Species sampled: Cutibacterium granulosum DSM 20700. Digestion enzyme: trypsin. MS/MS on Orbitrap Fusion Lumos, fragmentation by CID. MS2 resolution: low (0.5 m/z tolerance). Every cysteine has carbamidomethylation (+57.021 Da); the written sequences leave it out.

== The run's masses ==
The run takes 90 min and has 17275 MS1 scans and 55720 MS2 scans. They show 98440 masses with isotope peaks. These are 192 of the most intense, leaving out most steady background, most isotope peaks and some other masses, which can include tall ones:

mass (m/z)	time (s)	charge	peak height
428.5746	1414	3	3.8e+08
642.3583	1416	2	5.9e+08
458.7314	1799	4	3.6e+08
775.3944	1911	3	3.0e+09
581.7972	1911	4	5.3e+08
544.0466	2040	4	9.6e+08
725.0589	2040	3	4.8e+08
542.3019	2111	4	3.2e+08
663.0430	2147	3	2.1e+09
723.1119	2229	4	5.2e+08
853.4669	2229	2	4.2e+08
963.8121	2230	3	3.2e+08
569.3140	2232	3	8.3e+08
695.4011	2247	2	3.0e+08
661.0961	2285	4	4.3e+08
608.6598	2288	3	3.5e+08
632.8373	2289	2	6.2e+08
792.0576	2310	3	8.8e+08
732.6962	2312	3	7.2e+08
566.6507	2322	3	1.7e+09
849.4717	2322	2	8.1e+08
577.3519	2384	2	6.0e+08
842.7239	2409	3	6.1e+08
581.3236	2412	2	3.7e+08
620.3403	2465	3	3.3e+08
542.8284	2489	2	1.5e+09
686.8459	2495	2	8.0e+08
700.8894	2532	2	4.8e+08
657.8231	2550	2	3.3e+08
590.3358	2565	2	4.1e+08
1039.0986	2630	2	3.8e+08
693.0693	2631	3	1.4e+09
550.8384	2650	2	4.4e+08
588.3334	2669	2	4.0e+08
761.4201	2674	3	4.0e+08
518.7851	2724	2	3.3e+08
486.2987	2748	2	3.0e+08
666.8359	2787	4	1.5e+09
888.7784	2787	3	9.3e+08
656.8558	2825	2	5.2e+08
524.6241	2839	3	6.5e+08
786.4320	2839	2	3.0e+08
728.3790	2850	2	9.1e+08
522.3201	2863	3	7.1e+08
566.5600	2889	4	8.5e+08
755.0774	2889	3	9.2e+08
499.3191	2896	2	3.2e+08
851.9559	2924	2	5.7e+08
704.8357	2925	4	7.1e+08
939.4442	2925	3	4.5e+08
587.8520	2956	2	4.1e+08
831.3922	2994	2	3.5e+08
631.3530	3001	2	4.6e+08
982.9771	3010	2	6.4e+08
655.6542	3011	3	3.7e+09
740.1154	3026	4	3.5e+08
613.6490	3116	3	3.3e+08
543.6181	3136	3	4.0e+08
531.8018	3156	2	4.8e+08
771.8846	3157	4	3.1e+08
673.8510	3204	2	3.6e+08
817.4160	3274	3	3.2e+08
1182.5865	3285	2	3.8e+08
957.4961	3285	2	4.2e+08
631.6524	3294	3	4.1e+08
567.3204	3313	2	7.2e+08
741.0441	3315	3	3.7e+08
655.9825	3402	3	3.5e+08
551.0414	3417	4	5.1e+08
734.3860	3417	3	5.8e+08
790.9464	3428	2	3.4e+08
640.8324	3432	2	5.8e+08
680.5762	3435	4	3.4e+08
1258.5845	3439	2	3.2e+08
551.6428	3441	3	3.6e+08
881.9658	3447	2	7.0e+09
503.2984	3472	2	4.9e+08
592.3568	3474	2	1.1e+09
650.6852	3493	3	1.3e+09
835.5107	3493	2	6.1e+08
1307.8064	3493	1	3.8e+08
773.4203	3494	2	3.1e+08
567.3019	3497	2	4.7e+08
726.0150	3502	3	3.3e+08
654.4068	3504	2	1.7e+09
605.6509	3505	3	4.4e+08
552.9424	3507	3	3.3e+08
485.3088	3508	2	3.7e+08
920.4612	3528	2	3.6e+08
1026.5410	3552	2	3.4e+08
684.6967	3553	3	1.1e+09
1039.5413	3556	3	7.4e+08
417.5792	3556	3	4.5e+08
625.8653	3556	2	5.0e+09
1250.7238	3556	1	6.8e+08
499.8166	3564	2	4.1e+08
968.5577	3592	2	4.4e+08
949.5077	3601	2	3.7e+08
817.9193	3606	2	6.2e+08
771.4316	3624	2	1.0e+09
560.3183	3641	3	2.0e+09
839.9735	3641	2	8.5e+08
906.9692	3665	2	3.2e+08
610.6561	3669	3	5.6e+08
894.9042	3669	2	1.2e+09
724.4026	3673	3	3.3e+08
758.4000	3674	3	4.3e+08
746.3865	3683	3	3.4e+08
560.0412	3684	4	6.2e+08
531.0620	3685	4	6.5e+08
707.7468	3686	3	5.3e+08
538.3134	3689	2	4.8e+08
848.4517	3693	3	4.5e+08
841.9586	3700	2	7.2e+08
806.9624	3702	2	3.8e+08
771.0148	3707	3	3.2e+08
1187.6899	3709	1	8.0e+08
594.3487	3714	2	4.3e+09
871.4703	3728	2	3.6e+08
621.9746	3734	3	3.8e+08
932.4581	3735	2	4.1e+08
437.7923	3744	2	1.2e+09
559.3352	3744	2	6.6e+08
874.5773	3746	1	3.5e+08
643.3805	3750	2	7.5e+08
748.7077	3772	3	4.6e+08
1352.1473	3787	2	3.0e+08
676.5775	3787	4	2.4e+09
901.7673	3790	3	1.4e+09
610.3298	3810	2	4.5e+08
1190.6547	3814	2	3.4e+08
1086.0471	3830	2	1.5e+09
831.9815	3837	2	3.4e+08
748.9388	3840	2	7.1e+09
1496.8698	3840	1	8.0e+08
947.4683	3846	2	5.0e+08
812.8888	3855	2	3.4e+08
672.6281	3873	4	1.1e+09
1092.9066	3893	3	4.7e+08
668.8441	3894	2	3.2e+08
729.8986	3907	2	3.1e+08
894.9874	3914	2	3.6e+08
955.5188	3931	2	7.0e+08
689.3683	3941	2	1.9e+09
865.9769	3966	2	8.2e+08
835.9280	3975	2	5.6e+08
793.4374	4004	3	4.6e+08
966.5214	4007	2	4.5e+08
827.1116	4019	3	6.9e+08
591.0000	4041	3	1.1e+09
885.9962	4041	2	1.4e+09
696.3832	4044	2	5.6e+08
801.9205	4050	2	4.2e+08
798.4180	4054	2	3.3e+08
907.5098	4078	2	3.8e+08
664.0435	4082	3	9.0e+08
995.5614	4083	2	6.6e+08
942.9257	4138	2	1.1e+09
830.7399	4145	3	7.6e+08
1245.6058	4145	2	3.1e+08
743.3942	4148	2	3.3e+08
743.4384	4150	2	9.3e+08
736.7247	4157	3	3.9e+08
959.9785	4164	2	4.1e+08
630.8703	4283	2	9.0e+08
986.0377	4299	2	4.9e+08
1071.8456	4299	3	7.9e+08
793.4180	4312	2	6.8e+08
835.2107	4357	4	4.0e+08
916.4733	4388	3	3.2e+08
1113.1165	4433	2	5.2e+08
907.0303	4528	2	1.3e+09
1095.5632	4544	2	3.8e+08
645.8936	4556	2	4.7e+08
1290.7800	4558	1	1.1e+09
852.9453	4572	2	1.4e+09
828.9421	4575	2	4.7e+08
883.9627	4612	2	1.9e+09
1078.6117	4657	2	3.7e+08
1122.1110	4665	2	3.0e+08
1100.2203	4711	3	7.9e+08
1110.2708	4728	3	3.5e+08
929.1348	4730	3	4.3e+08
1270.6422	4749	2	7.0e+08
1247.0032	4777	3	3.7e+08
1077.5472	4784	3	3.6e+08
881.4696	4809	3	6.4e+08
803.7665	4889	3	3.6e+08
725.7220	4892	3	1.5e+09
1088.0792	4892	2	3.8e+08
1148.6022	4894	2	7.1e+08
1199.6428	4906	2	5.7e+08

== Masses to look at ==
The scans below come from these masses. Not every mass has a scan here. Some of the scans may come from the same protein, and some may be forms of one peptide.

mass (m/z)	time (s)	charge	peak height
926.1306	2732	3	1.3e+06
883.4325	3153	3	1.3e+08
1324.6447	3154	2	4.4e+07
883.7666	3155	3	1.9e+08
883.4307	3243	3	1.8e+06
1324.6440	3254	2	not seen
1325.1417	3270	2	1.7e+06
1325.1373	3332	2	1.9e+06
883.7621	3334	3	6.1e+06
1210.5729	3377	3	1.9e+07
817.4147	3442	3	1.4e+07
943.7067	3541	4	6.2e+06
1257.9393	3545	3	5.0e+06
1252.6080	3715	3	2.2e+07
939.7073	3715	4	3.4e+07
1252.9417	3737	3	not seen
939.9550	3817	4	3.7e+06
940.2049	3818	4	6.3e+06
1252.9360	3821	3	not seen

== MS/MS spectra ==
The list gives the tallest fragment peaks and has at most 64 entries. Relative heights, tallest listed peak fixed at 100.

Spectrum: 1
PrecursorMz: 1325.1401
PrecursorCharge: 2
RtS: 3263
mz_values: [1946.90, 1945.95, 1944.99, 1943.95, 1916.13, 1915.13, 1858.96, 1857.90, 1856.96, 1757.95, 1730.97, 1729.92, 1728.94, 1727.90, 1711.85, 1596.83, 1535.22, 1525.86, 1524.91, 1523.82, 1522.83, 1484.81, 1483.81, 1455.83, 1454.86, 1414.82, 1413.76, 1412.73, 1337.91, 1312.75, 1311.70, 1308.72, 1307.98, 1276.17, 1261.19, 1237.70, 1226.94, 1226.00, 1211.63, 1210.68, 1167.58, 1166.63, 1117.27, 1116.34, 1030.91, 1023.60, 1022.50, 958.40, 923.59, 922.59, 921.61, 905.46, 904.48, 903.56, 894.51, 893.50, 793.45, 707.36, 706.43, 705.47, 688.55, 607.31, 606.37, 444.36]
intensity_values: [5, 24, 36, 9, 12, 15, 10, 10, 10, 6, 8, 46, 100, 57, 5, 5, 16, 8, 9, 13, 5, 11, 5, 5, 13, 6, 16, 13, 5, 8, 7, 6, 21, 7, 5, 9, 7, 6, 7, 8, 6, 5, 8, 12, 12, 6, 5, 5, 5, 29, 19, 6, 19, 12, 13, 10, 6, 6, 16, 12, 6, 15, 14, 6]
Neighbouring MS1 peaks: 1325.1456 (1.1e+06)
Proposed peptide: VHQ[Deamidated]QIVSEPFATTGMEGNYDVVAR (about even, 45%); VHQQ[Deamidated]IVSEPFATTGMEGNYDVVAR (less likely, 35%)
The doubt is over which residue is modified.
Source protein: Small ribosomal subunit protein uS9 (rpsI, A0A9X5LV10), if the peptide is right
Labelled peaks for the leading candidate: {"y4": 444.36, "y8": 893.50, "y9": 1022.50, "y11": 1210.68, "y12": 1311.70, "y13": 1412.73, "y14": 1483.81, "y16": 1727.90, "y17": 1856.96, "y18": 1943.95, "b5": 607.31, "b6": 706.43, "b7": 793.45, "b8": 922.59, "b10": 1166.63, "b11": 1237.70, "y6-NH3": 705.47, "b6-H2O": 688.55, "b8-H2O": 904.48, "a8": 894.51, "a16": 1728.94, "b6 isotope": 707.36, "b8 isotope": 923.59, "y11 isotope": 1211.63, "y17 isotope": 1857.90}

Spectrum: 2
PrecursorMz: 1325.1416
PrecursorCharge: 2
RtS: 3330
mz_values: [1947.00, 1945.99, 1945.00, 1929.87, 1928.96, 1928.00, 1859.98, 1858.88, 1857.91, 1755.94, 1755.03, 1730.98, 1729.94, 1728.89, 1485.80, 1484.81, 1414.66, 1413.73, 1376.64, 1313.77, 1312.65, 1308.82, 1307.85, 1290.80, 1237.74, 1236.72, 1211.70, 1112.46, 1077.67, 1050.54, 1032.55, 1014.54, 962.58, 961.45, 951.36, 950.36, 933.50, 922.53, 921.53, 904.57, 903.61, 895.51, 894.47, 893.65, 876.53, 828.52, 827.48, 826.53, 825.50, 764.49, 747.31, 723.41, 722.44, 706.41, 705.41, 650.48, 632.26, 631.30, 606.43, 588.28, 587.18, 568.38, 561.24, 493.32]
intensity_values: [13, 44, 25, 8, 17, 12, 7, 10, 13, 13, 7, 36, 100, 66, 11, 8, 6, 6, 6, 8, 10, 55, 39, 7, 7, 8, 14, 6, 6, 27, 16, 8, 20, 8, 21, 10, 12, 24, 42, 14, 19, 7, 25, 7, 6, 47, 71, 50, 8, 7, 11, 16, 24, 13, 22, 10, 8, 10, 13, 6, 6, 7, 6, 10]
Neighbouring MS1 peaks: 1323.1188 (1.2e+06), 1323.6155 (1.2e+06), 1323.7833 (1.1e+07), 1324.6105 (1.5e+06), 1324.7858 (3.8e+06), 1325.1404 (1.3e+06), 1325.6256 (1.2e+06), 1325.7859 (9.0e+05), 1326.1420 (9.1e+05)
Proposed peptide: VHQQIVSEPFATTGMEGN[Deamidated]YDVVAR (highly likely, 95%)
Source protein: Small ribosomal subunit protein uS9 (rpsI, A0A9X5LV10)
Labelled peaks: {"y6": 722.44, "y8": 894.47, "y11": 1211.70, "y12": 1312.65, "y13": 1413.73, "y14": 1484.81, "y16": 1728.89, "y17": 1857.91, "y18": 1945.00, "b4": 493.32, "b5": 606.43, "b8": 921.53, "b11": 1236.72, "b16": 1755.94, "b18": 1928.00, "y8-H2O": 876.53, "b5-H2O": 588.28, "b8-H2O": 903.61, "a7": 764.49, "a8": 893.65, "b6 or y6-NH3": 705.41, "y8 isotope": 895.51, "b8 isotope": 922.53, "b11 isotope": 1237.74, "y12 isotope": 1313.77, "y13 isotope": 1414.66, "y17 isotope": 1858.88, "b18 isotope": 1928.96}

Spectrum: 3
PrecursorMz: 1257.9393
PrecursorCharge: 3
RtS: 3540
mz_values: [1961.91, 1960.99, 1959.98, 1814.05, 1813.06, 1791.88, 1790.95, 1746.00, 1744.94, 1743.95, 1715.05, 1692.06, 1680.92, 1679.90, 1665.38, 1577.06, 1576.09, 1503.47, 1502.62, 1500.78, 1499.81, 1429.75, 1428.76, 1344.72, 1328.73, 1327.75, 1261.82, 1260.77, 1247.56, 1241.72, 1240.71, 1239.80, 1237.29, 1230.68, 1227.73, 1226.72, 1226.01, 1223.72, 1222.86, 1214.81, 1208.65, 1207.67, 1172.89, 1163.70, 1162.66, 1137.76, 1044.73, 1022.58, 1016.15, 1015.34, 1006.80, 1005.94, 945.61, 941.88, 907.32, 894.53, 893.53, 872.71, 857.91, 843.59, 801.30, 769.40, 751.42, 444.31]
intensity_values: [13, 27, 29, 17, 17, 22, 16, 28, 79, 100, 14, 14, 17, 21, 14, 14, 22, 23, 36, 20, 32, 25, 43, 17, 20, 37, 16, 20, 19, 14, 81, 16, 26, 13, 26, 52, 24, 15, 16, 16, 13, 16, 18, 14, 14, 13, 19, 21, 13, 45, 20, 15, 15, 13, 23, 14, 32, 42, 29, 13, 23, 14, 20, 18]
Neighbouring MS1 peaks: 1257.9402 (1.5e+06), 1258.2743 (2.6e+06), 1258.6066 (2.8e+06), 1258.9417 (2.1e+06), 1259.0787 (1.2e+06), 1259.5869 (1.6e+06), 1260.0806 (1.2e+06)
Proposed peptide: TLDEYFPNKVHQQIVSEPFATTGM[Oxidation]EGNYDVVAR (highly likely, 90%)
Source protein: Small ribosomal subunit protein uS9 (rpsI, A0A9X5LV10)
Labelled peaks: {"y4": 444.31, "y8": 893.53, "y9": 1022.58, "y11": 1226.72, "y12": 1327.75, "y13": 1428.76, "y14": 1499.81, "y16": 1743.95, "y16^2": 872.71, "y18": 1959.98, "y27^2": 1502.62, "y28^2": 1576.09, "b6": 769.40, "b10": 1207.67, "b11": 1344.72, "b13^2": 801.30, "b15": 1813.06, "b15^2": 907.32, "b17^2": 1015.34, "b20^2": 1172.89, "b6-H2O": 751.42, "y8 isotope": 894.53, "y11 isotope": 1227.73, "y12 isotope": 1328.73, "y13 isotope": 1429.75, "y14 isotope": 1500.78, "y16 isotope": 1744.94, "b15 isotope": 1814.05, "y18 isotope": 1960.99}

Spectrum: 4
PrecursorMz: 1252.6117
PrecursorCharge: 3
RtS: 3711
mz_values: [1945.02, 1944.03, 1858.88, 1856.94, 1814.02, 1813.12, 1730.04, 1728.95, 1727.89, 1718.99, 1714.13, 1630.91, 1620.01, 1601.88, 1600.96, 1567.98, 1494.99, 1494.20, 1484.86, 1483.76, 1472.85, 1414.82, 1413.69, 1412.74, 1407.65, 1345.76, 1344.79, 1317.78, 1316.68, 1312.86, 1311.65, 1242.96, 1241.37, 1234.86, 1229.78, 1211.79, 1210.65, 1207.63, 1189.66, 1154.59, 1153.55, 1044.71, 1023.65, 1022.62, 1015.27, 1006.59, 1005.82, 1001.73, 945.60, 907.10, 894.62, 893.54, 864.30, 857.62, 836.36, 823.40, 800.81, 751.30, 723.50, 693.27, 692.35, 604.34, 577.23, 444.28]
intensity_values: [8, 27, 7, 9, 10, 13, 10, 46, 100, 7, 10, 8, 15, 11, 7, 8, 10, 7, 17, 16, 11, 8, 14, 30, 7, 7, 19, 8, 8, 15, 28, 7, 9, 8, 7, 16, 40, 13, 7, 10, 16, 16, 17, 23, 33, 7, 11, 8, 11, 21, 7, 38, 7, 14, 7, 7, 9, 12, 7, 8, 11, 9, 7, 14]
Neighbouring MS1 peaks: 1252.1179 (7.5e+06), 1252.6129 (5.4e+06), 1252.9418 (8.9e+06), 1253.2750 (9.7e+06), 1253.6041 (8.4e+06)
Relative to scan 3, this peptide measures about 15.98 Da lighter. Recurring here: that scan's b10, b11, b15, b15^2, b17^2, y4, y8 and y9. Shifted by that mass: that scan's y11 to 1210.65, y12 to 1311.65, y13 to 1412.74, y14 to 1483.76, y16 to 1727.89.
Proposed peptide: TLDEYFPNKVHQQIVSEPFATTGMEGNYDVVAR (almost certain, 99%)
Source protein: Small ribosomal subunit protein uS9 (rpsI, A0A9X5LV10)
Labelled peaks: {"y4": 444.28, "y8": 893.54, "y9": 1022.62, "y10": 1153.55, "y10^2": 577.23, "y11": 1210.65, "y12": 1311.65, "y13": 1412.74, "y14": 1483.76, "y15": 1630.91, "y16": 1727.89, "y16^2": 864.30, "y17": 1856.94, "y18": 1944.03, "y27^2": 1494.20, "y28^2": 1567.98, "y30^2": 1714.13, "b10": 1207.63, "b11": 1344.79, "b12": 1472.85, "b13": 1600.96, "b14^2": 857.62, "b15": 1813.12, "b15^2": 907.10, "b17^2": 1015.27, "b10-H2O": 1189.66, "b5-H2O or b10^2": 604.34, "y8 isotope": 894.62, "y9 isotope": 1023.65, "y10 isotope": 1154.59, "y11 isotope": 1211.79, "b11 isotope": 1345.76, "y13 isotope": 1413.69, "y14 isotope": 1484.86, "y16 isotope": 1728.95, "b15 isotope": 1814.02, "y18 isotope": 1945.02}

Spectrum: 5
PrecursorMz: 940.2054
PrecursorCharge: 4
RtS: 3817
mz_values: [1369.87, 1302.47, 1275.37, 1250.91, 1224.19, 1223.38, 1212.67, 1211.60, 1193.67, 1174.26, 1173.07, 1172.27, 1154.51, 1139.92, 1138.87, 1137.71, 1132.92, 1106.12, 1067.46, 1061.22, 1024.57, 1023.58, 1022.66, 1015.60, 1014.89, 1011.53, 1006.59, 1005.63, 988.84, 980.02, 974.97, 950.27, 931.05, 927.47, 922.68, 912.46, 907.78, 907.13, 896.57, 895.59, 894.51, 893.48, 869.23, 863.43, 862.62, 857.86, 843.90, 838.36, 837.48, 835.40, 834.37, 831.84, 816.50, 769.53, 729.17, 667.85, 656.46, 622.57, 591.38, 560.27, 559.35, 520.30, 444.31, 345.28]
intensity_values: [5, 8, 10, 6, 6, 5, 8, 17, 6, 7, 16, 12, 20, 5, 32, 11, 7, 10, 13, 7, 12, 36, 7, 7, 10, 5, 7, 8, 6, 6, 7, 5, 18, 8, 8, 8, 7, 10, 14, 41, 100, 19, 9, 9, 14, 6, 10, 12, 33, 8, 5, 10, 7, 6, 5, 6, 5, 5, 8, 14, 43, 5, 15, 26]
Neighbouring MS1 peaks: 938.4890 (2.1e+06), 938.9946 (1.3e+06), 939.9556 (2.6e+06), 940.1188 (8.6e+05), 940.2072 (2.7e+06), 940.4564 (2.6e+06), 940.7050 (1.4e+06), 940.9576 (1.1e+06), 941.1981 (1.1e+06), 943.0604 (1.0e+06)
Proposed peptide: TLDEYFPNKVHQQIVSEPFATTGMEGN[Deamidated]YDVVAR as its M+1 isotope (more likely than not, 75%); TLDEYFPN[Deamidated]KVHQQIVSEPFATTGMEGN[Deamidated]YDVVAR (less likely, 5%)
Source protein: Small ribosomal subunit protein uS9 (rpsI, A0A9X5LV10), if the peptide is right
Labelled peaks for the leading candidate: {"y3": 345.28, "y4": 444.31, "y5": 559.35, "y7": 837.48, "y8": 894.51, "y9": 1023.58, "y10": 1154.51, "y11": 1211.60, "y15^2": 816.50, "y19^2": 1022.66, "b6": 769.53, "b15^2": 907.13, "b17^2": 1014.89, "b20^2": 1173.07, "b21^2": 1223.38, "b23^2": 1302.47, "y11-H2O": 1193.67, "y5 isotope": 560.27, "y7 isotope": 838.36, "y8 isotope": 895.59, "y9 isotope": 1024.57, "y11 isotope": 1212.67}

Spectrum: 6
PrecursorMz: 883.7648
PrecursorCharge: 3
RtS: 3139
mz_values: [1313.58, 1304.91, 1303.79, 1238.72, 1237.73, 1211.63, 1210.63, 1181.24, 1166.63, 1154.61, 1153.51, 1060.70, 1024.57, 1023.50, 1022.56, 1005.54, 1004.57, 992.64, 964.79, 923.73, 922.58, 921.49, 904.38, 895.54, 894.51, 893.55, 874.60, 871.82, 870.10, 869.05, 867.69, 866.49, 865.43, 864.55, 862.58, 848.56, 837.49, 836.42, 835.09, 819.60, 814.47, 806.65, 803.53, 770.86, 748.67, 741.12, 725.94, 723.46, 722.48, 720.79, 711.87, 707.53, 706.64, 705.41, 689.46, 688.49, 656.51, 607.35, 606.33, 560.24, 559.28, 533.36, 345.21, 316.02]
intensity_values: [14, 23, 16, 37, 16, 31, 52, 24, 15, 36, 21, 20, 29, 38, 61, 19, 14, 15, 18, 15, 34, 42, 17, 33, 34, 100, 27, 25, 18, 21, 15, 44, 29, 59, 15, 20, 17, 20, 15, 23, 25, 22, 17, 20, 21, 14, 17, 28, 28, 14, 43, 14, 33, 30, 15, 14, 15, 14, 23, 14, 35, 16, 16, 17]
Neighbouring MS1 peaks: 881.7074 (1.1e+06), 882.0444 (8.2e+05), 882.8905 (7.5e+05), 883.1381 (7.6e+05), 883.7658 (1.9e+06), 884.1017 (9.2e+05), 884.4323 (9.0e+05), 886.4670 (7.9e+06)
Proposed peptide: VHQQIVSEPFATTGMEGNYDVVAR as its M+1 isotope (about even, 50%); VHQQ[Deamidated]IVSEPFATTGMEGNYDVVAR (less likely, 20%); VHQ[Deamidated]QIVSEPFATTGMEGNYDVVAR (less likely, 15%)
Source protein: Small ribosomal subunit protein uS9 (rpsI, A0A9X5LV10)
Labelled peaks for the leading candidate: {"y3": 345.21, "y5": 559.28, "y6": 722.48, "y7": 836.42, "y8": 893.55, "y9": 1022.56, "y10": 1153.51, "y11": 1210.63, "y12^2": 656.51, "y13^2": 706.64, "y16^2": 864.55, "b5": 606.33, "b6": 705.41, "b8": 921.49, "b14^2": 748.67, "b23^2": 1237.73, "y9-H2O": 1004.57, "y9-NH3": 1005.54, "b6-NH3": 688.49, "y5 isotope": 560.24, "y8 isotope": 894.51, "y9 isotope": 1023.50, "y11 isotope": 1211.63}

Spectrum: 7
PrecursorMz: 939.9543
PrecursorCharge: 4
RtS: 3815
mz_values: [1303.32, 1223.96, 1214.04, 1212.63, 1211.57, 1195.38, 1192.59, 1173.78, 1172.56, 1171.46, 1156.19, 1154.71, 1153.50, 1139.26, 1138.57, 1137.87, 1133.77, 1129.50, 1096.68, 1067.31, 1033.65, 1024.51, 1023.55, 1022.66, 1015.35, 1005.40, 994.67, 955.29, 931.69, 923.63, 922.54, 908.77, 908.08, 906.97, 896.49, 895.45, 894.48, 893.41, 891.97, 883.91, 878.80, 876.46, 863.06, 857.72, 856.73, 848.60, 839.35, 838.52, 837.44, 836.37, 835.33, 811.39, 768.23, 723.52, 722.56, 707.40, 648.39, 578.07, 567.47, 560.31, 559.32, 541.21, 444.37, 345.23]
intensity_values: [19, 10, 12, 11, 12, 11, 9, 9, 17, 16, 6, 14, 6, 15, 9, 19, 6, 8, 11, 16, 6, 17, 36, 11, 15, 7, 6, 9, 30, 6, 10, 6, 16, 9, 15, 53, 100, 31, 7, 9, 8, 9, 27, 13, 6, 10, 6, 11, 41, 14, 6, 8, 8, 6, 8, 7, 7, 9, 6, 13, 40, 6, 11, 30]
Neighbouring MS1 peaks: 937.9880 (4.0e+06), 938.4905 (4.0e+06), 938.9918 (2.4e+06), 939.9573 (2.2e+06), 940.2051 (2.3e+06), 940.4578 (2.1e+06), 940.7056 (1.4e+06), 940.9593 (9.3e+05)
Compared with scan 4, this peptide measures about 0.97 Da heavier. Shared peaks include scan 4's b14^2, b15^2, b17^2 and y4.
Proposed peptide: TLDEYFPNKVHQQIVSEPFATTGMEGN[Deamidated]YDVVAR (more likely than not, 80%)
Source protein: Small ribosomal subunit protein uS9 (rpsI, A0A9X5LV10), if the peptide is right
Labelled peaks: {"y3": 345.23, "y4": 444.37, "y5": 559.32, "y6": 722.56, "y7": 837.44, "y8": 894.48, "y9": 1023.55, "y10^2": 578.07, "y11": 1211.57, "y13^2": 707.40, "y19^2": 1022.66, "y24^3": 883.91, "b14^2": 857.72, "b15^2": 906.97, "b17^2": 1015.35, "b20^2": 1172.56, "b25^3": 955.29, "b30^3": 1138.57, "b31^3": 1171.46, "y8-H2O": 876.46, "y9-H2O": 1005.40, "y5 isotope": 560.31, "y7 isotope": 838.52, "y8 isotope": 895.45, "y9 isotope": 1024.51}

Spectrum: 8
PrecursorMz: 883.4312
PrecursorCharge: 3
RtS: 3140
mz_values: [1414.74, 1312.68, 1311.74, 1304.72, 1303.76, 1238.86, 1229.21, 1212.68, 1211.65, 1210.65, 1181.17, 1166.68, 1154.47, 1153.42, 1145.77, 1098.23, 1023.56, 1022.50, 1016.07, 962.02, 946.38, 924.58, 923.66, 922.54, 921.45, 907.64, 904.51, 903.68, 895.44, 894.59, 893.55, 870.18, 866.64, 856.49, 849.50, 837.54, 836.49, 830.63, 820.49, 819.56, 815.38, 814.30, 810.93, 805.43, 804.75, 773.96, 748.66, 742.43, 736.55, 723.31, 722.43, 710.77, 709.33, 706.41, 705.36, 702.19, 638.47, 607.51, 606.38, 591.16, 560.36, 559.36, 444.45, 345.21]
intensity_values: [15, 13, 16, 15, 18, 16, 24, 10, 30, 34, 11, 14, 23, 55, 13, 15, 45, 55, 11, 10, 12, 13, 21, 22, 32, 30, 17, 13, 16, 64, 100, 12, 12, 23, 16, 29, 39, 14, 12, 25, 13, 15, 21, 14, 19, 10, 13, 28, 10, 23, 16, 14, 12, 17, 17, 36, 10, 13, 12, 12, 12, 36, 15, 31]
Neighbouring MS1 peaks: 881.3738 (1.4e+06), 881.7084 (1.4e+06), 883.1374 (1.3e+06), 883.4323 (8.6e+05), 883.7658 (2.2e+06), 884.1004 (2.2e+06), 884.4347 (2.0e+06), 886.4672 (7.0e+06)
Compared with scan 2, this peptide measures about 1.00 Da lighter. The peaks in common include that scan's b5, b8 and y6.
Proposed peptide: VHQQIVSEPFATTGMEGNYDVVAR (almost certain, 99%)
Source protein: Small ribosomal subunit protein uS9 (rpsI, A0A9X5LV10)
Labelled peaks: {"y3": 345.21, "y4": 444.45, "y5": 559.36, "y6": 722.43, "y7": 836.49, "y8": 893.55, "y9": 1022.50, "y10": 1153.42, "y11": 1210.65, "y12": 1311.74, "y14^2": 742.43, "b5": 606.38, "b8": 921.45, "b14^2": 748.66, "b8-NH3": 904.51, "b6 or y6-NH3": 705.36, "y5 isotope": 560.36, "y8 isotope": 894.59, "b8 isotope": 922.54, "y9 isotope": 1023.56, "y10 isotope": 1154.47, "y11 isotope": 1211.65, "y12 isotope": 1312.68}

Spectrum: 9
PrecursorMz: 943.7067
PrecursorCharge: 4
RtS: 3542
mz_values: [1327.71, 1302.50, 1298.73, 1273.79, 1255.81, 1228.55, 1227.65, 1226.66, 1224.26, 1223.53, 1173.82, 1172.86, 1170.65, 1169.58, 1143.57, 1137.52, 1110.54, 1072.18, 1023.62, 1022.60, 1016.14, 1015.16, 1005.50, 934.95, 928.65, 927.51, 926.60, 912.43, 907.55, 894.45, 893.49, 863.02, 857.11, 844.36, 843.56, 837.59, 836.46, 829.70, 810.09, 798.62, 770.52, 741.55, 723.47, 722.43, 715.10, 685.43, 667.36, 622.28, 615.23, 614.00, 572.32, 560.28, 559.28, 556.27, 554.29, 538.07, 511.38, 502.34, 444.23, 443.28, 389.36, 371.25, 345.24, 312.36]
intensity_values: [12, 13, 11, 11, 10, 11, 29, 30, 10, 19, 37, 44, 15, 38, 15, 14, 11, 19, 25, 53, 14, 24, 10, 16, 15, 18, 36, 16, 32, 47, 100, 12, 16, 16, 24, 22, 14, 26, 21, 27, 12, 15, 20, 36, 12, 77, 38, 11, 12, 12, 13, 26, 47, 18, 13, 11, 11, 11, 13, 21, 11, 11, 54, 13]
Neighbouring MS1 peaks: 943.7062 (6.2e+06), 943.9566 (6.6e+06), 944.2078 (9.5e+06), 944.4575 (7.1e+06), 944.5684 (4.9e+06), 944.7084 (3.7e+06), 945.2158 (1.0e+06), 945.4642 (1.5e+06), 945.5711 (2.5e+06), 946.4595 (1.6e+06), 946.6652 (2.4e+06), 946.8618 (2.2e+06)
Same neutral mass as scan 3, at another charge and at about the same time. Recurring here: scan 3's b17^2, b20^2, y8, y9 and y11.
Proposed peptide: TLDEYFPNKVHQQIVSEPFATTGM[Oxidation]EGNYDVVAR (almost certain, 99%)
Source protein: Small ribosomal subunit protein uS9 (rpsI, A0A9X5LV10)
Labelled peaks: {"y3": 345.24, "y5": 559.28, "y6": 722.43, "y7": 836.46, "y8": 893.49, "y9": 1022.60, "y10": 1169.58, "y11": 1226.66, "y11^2": 614.00, "y13^2": 715.10, "b5": 622.28, "b17^2": 1015.16, "b20^2": 1172.86, "b22^2": 1273.79, "b23^2": 1302.50, "b28^3": 1072.18, "b29^3": 1110.54, "b30^3": 1143.57, "y9-NH3": 1005.50, "y12 or b11-NH3": 1327.71, "y6 isotope": 723.47, "y8 isotope": 894.45, "y9 isotope": 1023.62, "y10 isotope": 1170.65, "y11 isotope": 1227.65}

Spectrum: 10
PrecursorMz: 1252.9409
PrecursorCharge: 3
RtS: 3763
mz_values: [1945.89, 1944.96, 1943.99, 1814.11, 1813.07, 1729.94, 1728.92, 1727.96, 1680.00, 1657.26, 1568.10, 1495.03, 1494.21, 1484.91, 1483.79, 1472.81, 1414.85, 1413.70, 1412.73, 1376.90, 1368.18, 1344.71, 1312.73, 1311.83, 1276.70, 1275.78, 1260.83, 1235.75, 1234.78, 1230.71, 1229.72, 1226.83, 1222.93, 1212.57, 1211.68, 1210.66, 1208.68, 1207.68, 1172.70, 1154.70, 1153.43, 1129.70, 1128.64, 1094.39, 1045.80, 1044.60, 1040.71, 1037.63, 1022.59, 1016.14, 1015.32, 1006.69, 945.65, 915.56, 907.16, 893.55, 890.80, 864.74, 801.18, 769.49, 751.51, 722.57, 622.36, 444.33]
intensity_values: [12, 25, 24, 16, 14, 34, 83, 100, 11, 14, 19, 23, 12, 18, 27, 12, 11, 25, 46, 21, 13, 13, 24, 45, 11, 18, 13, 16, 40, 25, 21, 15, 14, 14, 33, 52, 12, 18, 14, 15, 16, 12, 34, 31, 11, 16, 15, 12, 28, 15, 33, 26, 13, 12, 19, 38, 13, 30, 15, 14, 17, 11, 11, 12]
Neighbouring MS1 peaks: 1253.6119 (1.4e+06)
Proposed peptide: TLDEYFPNKVHQQIVSEPFATTGMEGNYDVVAR as its M+1 isotope (more likely than not, 65%); TLDEYFPNKVHQQ[Deamidated]IVSEPFATTGMEGNYDVVAR (less likely, 10%)
The 1 Da shift has two readings: isotope or deamidation.
Source protein: Small ribosomal subunit protein uS9 (rpsI, A0A9X5LV10), if the peptide is right
Labelled peaks for the leading candidate: {"y4": 444.33, "y6": 722.57, "y8": 893.55, "y9": 1022.59, "y11": 1210.66, "y12": 1311.83, "y13": 1412.73, "y14": 1483.79, "y16": 1727.96, "y16^2": 864.74, "y18": 1943.99, "y27^2": 1494.21, "y28^2": 1568.10, "b5": 622.36, "b6": 769.49, "b10": 1207.68, "b11": 1344.71, "b12": 1472.81, "b13^2": 801.18, "b15": 1813.07, "b15^2": 907.16, "b17^2": 1015.32, "b20^2": 1172.70, "b29^2": 1657.26, "b6-H2O": 751.51, "b10 isotope": 1208.68, "y11 isotope": 1211.68, "y12 isotope": 1312.73, "y13 isotope": 1413.70, "y14 isotope": 1484.91, "y16 isotope": 1728.92, "b15 isotope": 1814.11, "y18 isotope": 1944.96}

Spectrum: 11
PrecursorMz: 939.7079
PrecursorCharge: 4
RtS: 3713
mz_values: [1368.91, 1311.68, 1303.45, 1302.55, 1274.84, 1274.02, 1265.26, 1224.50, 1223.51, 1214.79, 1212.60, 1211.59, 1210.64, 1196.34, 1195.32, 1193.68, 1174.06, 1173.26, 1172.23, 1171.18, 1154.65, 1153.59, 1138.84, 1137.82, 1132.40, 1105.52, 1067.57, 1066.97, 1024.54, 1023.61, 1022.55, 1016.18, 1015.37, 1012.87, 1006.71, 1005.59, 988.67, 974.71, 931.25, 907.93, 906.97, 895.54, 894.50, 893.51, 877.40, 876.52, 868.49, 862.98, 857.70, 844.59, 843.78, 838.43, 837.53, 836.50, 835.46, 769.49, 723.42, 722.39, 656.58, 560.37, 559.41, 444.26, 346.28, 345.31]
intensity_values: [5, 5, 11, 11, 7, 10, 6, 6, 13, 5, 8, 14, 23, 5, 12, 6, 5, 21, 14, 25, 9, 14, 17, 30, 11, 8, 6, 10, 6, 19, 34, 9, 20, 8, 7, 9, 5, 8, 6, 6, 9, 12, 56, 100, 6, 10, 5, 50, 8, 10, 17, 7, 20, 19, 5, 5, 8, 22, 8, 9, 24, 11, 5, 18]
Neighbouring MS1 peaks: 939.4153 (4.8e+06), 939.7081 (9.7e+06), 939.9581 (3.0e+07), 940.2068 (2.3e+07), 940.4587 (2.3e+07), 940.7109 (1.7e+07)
The same neutral mass as scan 4, in a different charge state and at about the same time. The peaks in common include scan 4's b15^2, b17^2, y4, y8, y9, y10, y11 and y12.
Proposed peptide: TLDEYFPNKVHQQIVSEPFATTGMEGNYDVVAR (almost certain, 99%)
Source protein: Small ribosomal subunit protein uS9 (rpsI, A0A9X5LV10)
Labelled peaks: {"y3": 345.31, "y4": 444.26, "y5": 559.41, "y6": 722.39, "y7": 836.50, "y8": 893.51, "y9": 1022.55, "y10": 1153.59, "y11": 1210.64, "y12": 1311.68, "y12^2": 656.58, "b6": 769.49, "b14^2": 857.70, "b15^2": 906.97, "b17^2": 1015.37, "b21^2": 1223.51, "b22^2": 1274.02, "b23^2": 1302.55, "b31^3": 1171.18, "y8-NH3": 876.52, "y5 isotope": 560.37, "y6 isotope": 723.42, "y8-NH3 isotope": 877.40, "y8 isotope": 894.50, "y9 isotope": 1023.61, "y10 isotope": 1154.65, "y11 isotope": 1211.59}

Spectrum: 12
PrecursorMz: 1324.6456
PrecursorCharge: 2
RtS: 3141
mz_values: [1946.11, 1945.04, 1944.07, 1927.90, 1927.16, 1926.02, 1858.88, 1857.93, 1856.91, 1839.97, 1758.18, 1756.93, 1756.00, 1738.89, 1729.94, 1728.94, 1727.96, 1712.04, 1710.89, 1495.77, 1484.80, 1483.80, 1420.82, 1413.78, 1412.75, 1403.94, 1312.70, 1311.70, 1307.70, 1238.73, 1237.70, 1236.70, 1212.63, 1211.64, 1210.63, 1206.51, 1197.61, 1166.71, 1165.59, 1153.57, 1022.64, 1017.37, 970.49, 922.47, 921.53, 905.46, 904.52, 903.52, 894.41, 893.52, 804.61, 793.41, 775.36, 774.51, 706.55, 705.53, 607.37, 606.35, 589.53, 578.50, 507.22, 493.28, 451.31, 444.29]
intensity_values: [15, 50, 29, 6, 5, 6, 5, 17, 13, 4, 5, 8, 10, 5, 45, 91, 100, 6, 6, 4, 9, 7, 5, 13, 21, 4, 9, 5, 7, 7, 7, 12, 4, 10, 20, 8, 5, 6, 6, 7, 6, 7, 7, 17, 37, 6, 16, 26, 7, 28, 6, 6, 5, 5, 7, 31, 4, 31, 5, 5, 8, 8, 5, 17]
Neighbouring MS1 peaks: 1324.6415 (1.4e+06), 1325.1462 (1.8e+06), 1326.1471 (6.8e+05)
Same neutral mass as scan 8, in a different charge state and at about the same time. The peaks in common include that scan's b5, b8, y4, y8, y9, y10, y11 and y12.
Proposed peptide: VHQQIVSEPFATTGMEGNYDVVAR (almost certain, 99%)
Source protein: Small ribosomal subunit protein uS9 (rpsI, A0A9X5LV10)
Labelled peaks: {"y4": 444.29, "y8": 893.52, "y9": 1022.64, "y10": 1153.57, "y11": 1210.63, "y12": 1311.70, "y13": 1412.75, "y14": 1483.80, "y16": 1727.96, "y17": 1856.91, "y18": 1944.07, "b4": 493.28, "b5": 606.35, "b6": 705.53, "b8": 921.53, "b10": 1165.59, "b11": 1236.70, "b14": 1495.77, "b16": 1756.00, "y16-NH3": 1710.89, "y17-NH3": 1839.97, "y18-H2O": 1926.02, "y22-H2O^2": 1197.61, "b7-H2O": 774.51, "b7-NH3": 775.36, "b8-H2O": 903.52, "b13-H2O": 1420.82, "b16-NH3": 1738.89, "a5": 578.50, "b5 isotope": 607.37, "b6 isotope": 706.55, "y8 isotope": 894.41, "b8 isotope": 922.47, "b10 isotope": 1166.71, "y11 isotope": 1211.64, "b11 isotope": 1237.70, "y13 isotope": 1413.78, "y16-NH3 isotope": 1712.04, "y16 isotope": 1728.94, "b16 isotope": 1756.93, "y17 isotope": 1857.93, "y18-H2O isotope": 1927.16}

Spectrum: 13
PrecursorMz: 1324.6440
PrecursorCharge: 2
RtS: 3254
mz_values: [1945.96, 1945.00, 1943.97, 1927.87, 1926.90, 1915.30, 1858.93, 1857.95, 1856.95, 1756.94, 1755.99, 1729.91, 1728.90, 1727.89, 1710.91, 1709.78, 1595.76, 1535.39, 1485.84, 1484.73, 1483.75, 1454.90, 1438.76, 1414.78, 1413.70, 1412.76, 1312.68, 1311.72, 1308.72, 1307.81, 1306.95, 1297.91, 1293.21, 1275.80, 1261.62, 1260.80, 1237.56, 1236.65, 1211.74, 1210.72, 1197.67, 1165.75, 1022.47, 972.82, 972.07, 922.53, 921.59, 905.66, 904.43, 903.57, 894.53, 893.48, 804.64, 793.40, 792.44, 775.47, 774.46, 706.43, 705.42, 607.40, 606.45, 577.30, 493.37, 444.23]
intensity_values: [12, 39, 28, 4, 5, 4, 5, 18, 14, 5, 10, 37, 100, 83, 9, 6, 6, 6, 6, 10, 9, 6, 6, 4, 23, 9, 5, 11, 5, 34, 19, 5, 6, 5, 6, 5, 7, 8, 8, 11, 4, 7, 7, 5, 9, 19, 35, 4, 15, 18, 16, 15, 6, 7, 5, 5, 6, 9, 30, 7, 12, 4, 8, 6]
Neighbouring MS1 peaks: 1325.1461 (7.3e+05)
The same neutral mass as scan 8, at another charge, but 2 min later. The peaks in common include that scan's b5, b8, y8, y11 and y12.
Proposed peptide: VHQQIVSEPFATTGMEGNYDVVAR (almost certain, 99%)
Source protein: Small ribosomal subunit protein uS9 (rpsI, A0A9X5LV10)
Labelled peaks: {"y8": 893.48, "y11": 1210.72, "y12": 1311.72, "y13": 1412.76, "y14": 1483.75, "y16": 1727.89, "y17": 1856.95, "y18": 1943.97, "b4": 493.37, "b5": 606.45, "b7": 792.44, "b8": 921.59, "b10": 1165.75, "b11": 1236.65, "b13": 1438.76, "b16": 1755.99, "y16-NH3": 1710.91, "y22-H2O^2": 1197.67, "b7-H2O": 774.46, "b8-H2O": 903.57, "b6 or y6-NH3": 705.42, "b8 isotope": 922.53, "y11 isotope": 1211.74, "b11 isotope": 1237.56, "y12 isotope": 1312.68, "y16 isotope": 1728.90, "b16 isotope": 1756.94, "y17 isotope": 1857.95, "y18 isotope": 1945.00}

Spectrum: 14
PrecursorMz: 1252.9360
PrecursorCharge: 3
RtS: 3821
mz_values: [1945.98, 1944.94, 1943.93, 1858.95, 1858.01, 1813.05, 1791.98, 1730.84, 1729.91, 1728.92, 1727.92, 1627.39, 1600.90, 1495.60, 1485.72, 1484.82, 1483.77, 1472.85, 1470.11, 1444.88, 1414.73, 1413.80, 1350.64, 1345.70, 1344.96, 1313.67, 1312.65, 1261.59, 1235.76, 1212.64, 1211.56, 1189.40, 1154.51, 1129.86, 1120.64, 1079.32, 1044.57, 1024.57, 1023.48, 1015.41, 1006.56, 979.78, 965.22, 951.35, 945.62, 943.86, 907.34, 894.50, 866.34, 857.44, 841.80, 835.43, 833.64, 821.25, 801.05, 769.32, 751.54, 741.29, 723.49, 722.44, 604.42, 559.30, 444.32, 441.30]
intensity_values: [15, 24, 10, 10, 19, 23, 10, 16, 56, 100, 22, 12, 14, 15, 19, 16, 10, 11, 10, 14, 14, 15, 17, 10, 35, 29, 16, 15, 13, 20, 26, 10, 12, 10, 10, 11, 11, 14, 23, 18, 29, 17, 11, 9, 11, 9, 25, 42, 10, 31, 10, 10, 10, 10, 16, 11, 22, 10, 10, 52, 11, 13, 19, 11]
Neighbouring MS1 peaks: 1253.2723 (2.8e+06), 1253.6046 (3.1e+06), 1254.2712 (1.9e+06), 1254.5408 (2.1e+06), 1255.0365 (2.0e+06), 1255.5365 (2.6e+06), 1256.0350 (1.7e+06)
Against scan 4, the neutral mass is about 0.97 Da heavier. Recurring here: that scan's b12, b13, b14^2, b15, b17^2 and y4.
Proposed peptide: TLDEYFPNKVHQQIVSEPFATTGMEGN[Deamidated]YDVVAR (highly likely, 95%)
Source protein: Small ribosomal subunit protein uS9 (rpsI, A0A9X5LV10)
Labelled peaks: {"y4": 444.32, "y5": 559.30, "y6": 722.44, "y8": 894.50, "y9": 1023.48, "y10": 1154.51, "y11": 1211.56, "y12": 1312.65, "y13": 1413.80, "y14": 1484.82, "y16": 1728.92, "y17": 1858.01, "y18": 1944.94, "y20^2": 1079.32, "b6": 769.32, "b7": 866.34, "b12": 1472.85, "b13": 1600.90, "b13^2": 801.05, "b14^2": 857.44, "b15": 1813.05, "b17^2": 1015.41, "b32^2": 1791.98, "b4-H2O": 441.30, "b10^2 or b5-H2O": 604.42, "y6 isotope": 723.49, "y9 isotope": 1024.57, "y11 isotope": 1212.64, "y13 isotope": 1414.73, "y16 isotope": 1729.91, "y17 isotope": 1858.95, "y18 isotope": 1945.98}

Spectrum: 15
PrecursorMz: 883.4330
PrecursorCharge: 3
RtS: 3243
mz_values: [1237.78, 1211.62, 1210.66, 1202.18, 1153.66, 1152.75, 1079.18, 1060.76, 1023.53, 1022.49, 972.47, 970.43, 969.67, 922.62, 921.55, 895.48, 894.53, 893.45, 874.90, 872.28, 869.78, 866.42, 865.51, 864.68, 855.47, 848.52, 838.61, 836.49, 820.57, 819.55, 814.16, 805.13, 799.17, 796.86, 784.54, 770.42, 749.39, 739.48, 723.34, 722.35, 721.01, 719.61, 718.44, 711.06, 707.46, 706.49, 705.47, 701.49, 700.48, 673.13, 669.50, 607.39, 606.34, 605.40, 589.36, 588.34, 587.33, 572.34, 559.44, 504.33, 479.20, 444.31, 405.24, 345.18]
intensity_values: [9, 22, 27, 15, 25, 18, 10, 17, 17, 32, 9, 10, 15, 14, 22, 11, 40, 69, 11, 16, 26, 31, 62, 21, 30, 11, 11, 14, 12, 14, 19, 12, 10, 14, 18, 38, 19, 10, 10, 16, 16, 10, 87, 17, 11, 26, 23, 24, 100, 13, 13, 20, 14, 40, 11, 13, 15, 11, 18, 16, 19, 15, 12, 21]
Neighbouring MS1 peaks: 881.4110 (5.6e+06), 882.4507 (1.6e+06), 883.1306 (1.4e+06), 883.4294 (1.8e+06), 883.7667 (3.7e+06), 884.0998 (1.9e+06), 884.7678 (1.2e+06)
Same neutral mass as scan 12, at another charge, but 2 min later. Shared peaks include scan 12's b6, b8, y4, y8, y9, y10 and y11.
Proposed peptide: VHQQIVSEPFATTGMEGNYDVVAR (almost certain, 99%)
Source protein: Small ribosomal subunit protein uS9 (rpsI, A0A9X5LV10)
Labelled peaks: {"y3": 345.18, "y4": 444.31, "y5": 559.44, "y6": 722.35, "y7": 836.49, "y8": 893.45, "y9": 1022.49, "y10": 1153.66, "y11": 1210.66, "y16^2": 864.68, "y18^2": 972.47, "b6": 705.47, "b8": 921.55, "b12^2": 669.50, "b15^2": 814.16, "b21^2": 1152.75, "b22^2": 1202.18, "b23^2": 1237.78, "y16-H2O^2": 855.47, "b13-H2O^2": 711.06, "y6 isotope": 723.34, "y8 isotope": 894.53, "b8 isotope": 922.62, "y9 isotope": 1023.53, "y11 isotope": 1211.62}

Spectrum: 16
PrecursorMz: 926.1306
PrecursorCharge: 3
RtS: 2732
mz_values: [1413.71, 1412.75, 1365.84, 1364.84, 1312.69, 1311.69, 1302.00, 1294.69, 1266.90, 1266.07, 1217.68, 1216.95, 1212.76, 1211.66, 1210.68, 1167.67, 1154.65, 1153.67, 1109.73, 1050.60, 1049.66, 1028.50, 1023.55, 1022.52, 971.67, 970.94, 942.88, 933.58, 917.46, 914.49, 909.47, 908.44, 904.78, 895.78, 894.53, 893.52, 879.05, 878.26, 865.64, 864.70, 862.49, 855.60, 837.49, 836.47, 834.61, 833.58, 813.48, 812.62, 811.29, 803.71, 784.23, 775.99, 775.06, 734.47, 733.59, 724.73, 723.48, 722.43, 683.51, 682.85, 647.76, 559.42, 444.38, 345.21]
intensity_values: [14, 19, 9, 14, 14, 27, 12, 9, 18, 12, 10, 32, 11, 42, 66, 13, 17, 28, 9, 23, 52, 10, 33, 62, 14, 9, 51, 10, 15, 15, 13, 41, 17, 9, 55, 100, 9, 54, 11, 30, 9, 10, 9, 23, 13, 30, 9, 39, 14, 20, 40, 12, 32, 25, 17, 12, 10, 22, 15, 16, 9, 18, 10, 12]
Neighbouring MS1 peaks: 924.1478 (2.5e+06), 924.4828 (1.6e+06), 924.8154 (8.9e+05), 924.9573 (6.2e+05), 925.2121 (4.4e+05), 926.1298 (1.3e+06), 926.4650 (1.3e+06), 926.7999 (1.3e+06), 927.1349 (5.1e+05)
Relative to scan 15, the neutral mass is about 128.09 Da heavier. The peaks in common include scan 15's y5, y6, y7, y8, y9, y10, y11 and y16^2. Moved by the same mass, divided by the ion's charge: scan 15's b6 to 833.58 (b7 here), b8 to 1049.66 (b9 here), b15^2 to 878.26 (b16^2 here), b21^2 to 1216.95 (b22^2 here), b23^2 to 1302.00 (b24^2 here).
Proposed peptide: KVHQQIVSEPFATTGMEGNYDVVAR (almost certain, 99%)
Source protein: Small ribosomal subunit protein uS9 (rpsI, A0A9X5LV10)
Labelled peaks: {"y3": 345.21, "y4": 444.38, "y5": 559.42, "y6": 722.43, "y7": 836.47, "y8": 893.52, "y9": 1022.52, "y10": 1153.67, "y11": 1210.68, "y12": 1311.69, "y13": 1412.75, "y16^2": 864.70, "b6": 734.47, "b7": 833.58, "b9": 1049.66, "b12": 1364.84, "b12^2": 682.85, "b14^2": 784.23, "b15^2": 812.62, "b16^2": 878.26, "b17^2": 942.88, "b18^2": 970.94, "b20^2": 1109.73, "b22^2": 1216.95, "b24^2": 1302.00, "y12-NH3": 1294.69, "y16-H2O^2": 855.60, "b14-H2O^2": 775.06, "b15-H2O^2": 803.71, "b17-H2O^2": 933.58, "b13^2 or y14-H2O^2": 733.59, "y6 isotope": 723.48, "b7 isotope": 834.61, "y7 isotope": 837.49, "y8 isotope": 894.53, "y9 isotope": 1023.55, "b9 isotope": 1050.60, "y10 isotope": 1154.65, "y11 isotope": 1211.66, "y12 isotope": 1312.69, "b12 isotope": 1365.84, "y13 isotope": 1413.71}

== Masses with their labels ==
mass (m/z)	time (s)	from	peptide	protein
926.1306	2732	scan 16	KVHQQIVSEPFATTGMEGNYDVVAR	rpsI
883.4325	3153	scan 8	VHQQIVSEPFATTGMEGNYDVVAR	rpsI
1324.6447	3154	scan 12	VHQQIVSEPFATTGMEGNYDVVAR	rpsI
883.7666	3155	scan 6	VHQQIVSEPFATTGMEGNYDVVAR as its M+1 isotope (modification uncertain)	rpsI
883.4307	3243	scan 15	VHQQIVSEPFATTGMEGNYDVVAR	rpsI
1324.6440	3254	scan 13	VHQQIVSEPFATTGMEGNYDVVAR	rpsI
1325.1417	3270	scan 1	VHQ[Deamidated]QIVSEPFATTGMEGNYDVVAR (only a guess)	rpsI, if the peptide is right
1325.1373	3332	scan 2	VHQQIVSEPFATTGMEGN[Deamidated]YDVVAR	rpsI
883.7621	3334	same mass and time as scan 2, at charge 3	VHQQIVSEPFATTGMEGN[Deamidated]YDVVAR	rpsI
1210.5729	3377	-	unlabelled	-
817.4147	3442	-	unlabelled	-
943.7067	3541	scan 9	TLDEYFPNKVHQQIVSEPFATTGM[Oxidation]EGNYDVVAR	rpsI
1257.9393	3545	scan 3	TLDEYFPNKVHQQIVSEPFATTGM[Oxidation]EGNYDVVAR	rpsI
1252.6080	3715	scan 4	TLDEYFPNKVHQQIVSEPFATTGMEGNYDVVAR	rpsI
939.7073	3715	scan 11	TLDEYFPNKVHQQIVSEPFATTGMEGNYDVVAR	rpsI
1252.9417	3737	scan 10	TLDEYFPNKVHQQIVSEPFATTGMEGNYDVVAR as its M+1 isotope (uncertain)	rpsI, if the peptide is right
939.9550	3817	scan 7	TLDEYFPNKVHQQIVSEPFATTGMEGN[Deamidated]YDVVAR (uncertain)	rpsI, if the peptide is right
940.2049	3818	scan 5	TLDEYFPNKVHQQIVSEPFATTGMEGN[Deamidated]YDVVAR as its M+1 isotope (uncertain)	rpsI, if the peptide is right
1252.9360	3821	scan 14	TLDEYFPNKVHQQIVSEPFATTGMEGN[Deamidated]YDVVAR	rpsI

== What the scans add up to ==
- Scans 2, 3, 4, 6, 8, 9, 11, 12, 13, 14, 15 and 16: 3 peptides of Small ribosomal subunit protein uS9 (rpsI, A0A9X5LV10). These scans cover residues 75-107 of its 172 residues. Scans 1, 5, 7 and 10 may belong here too.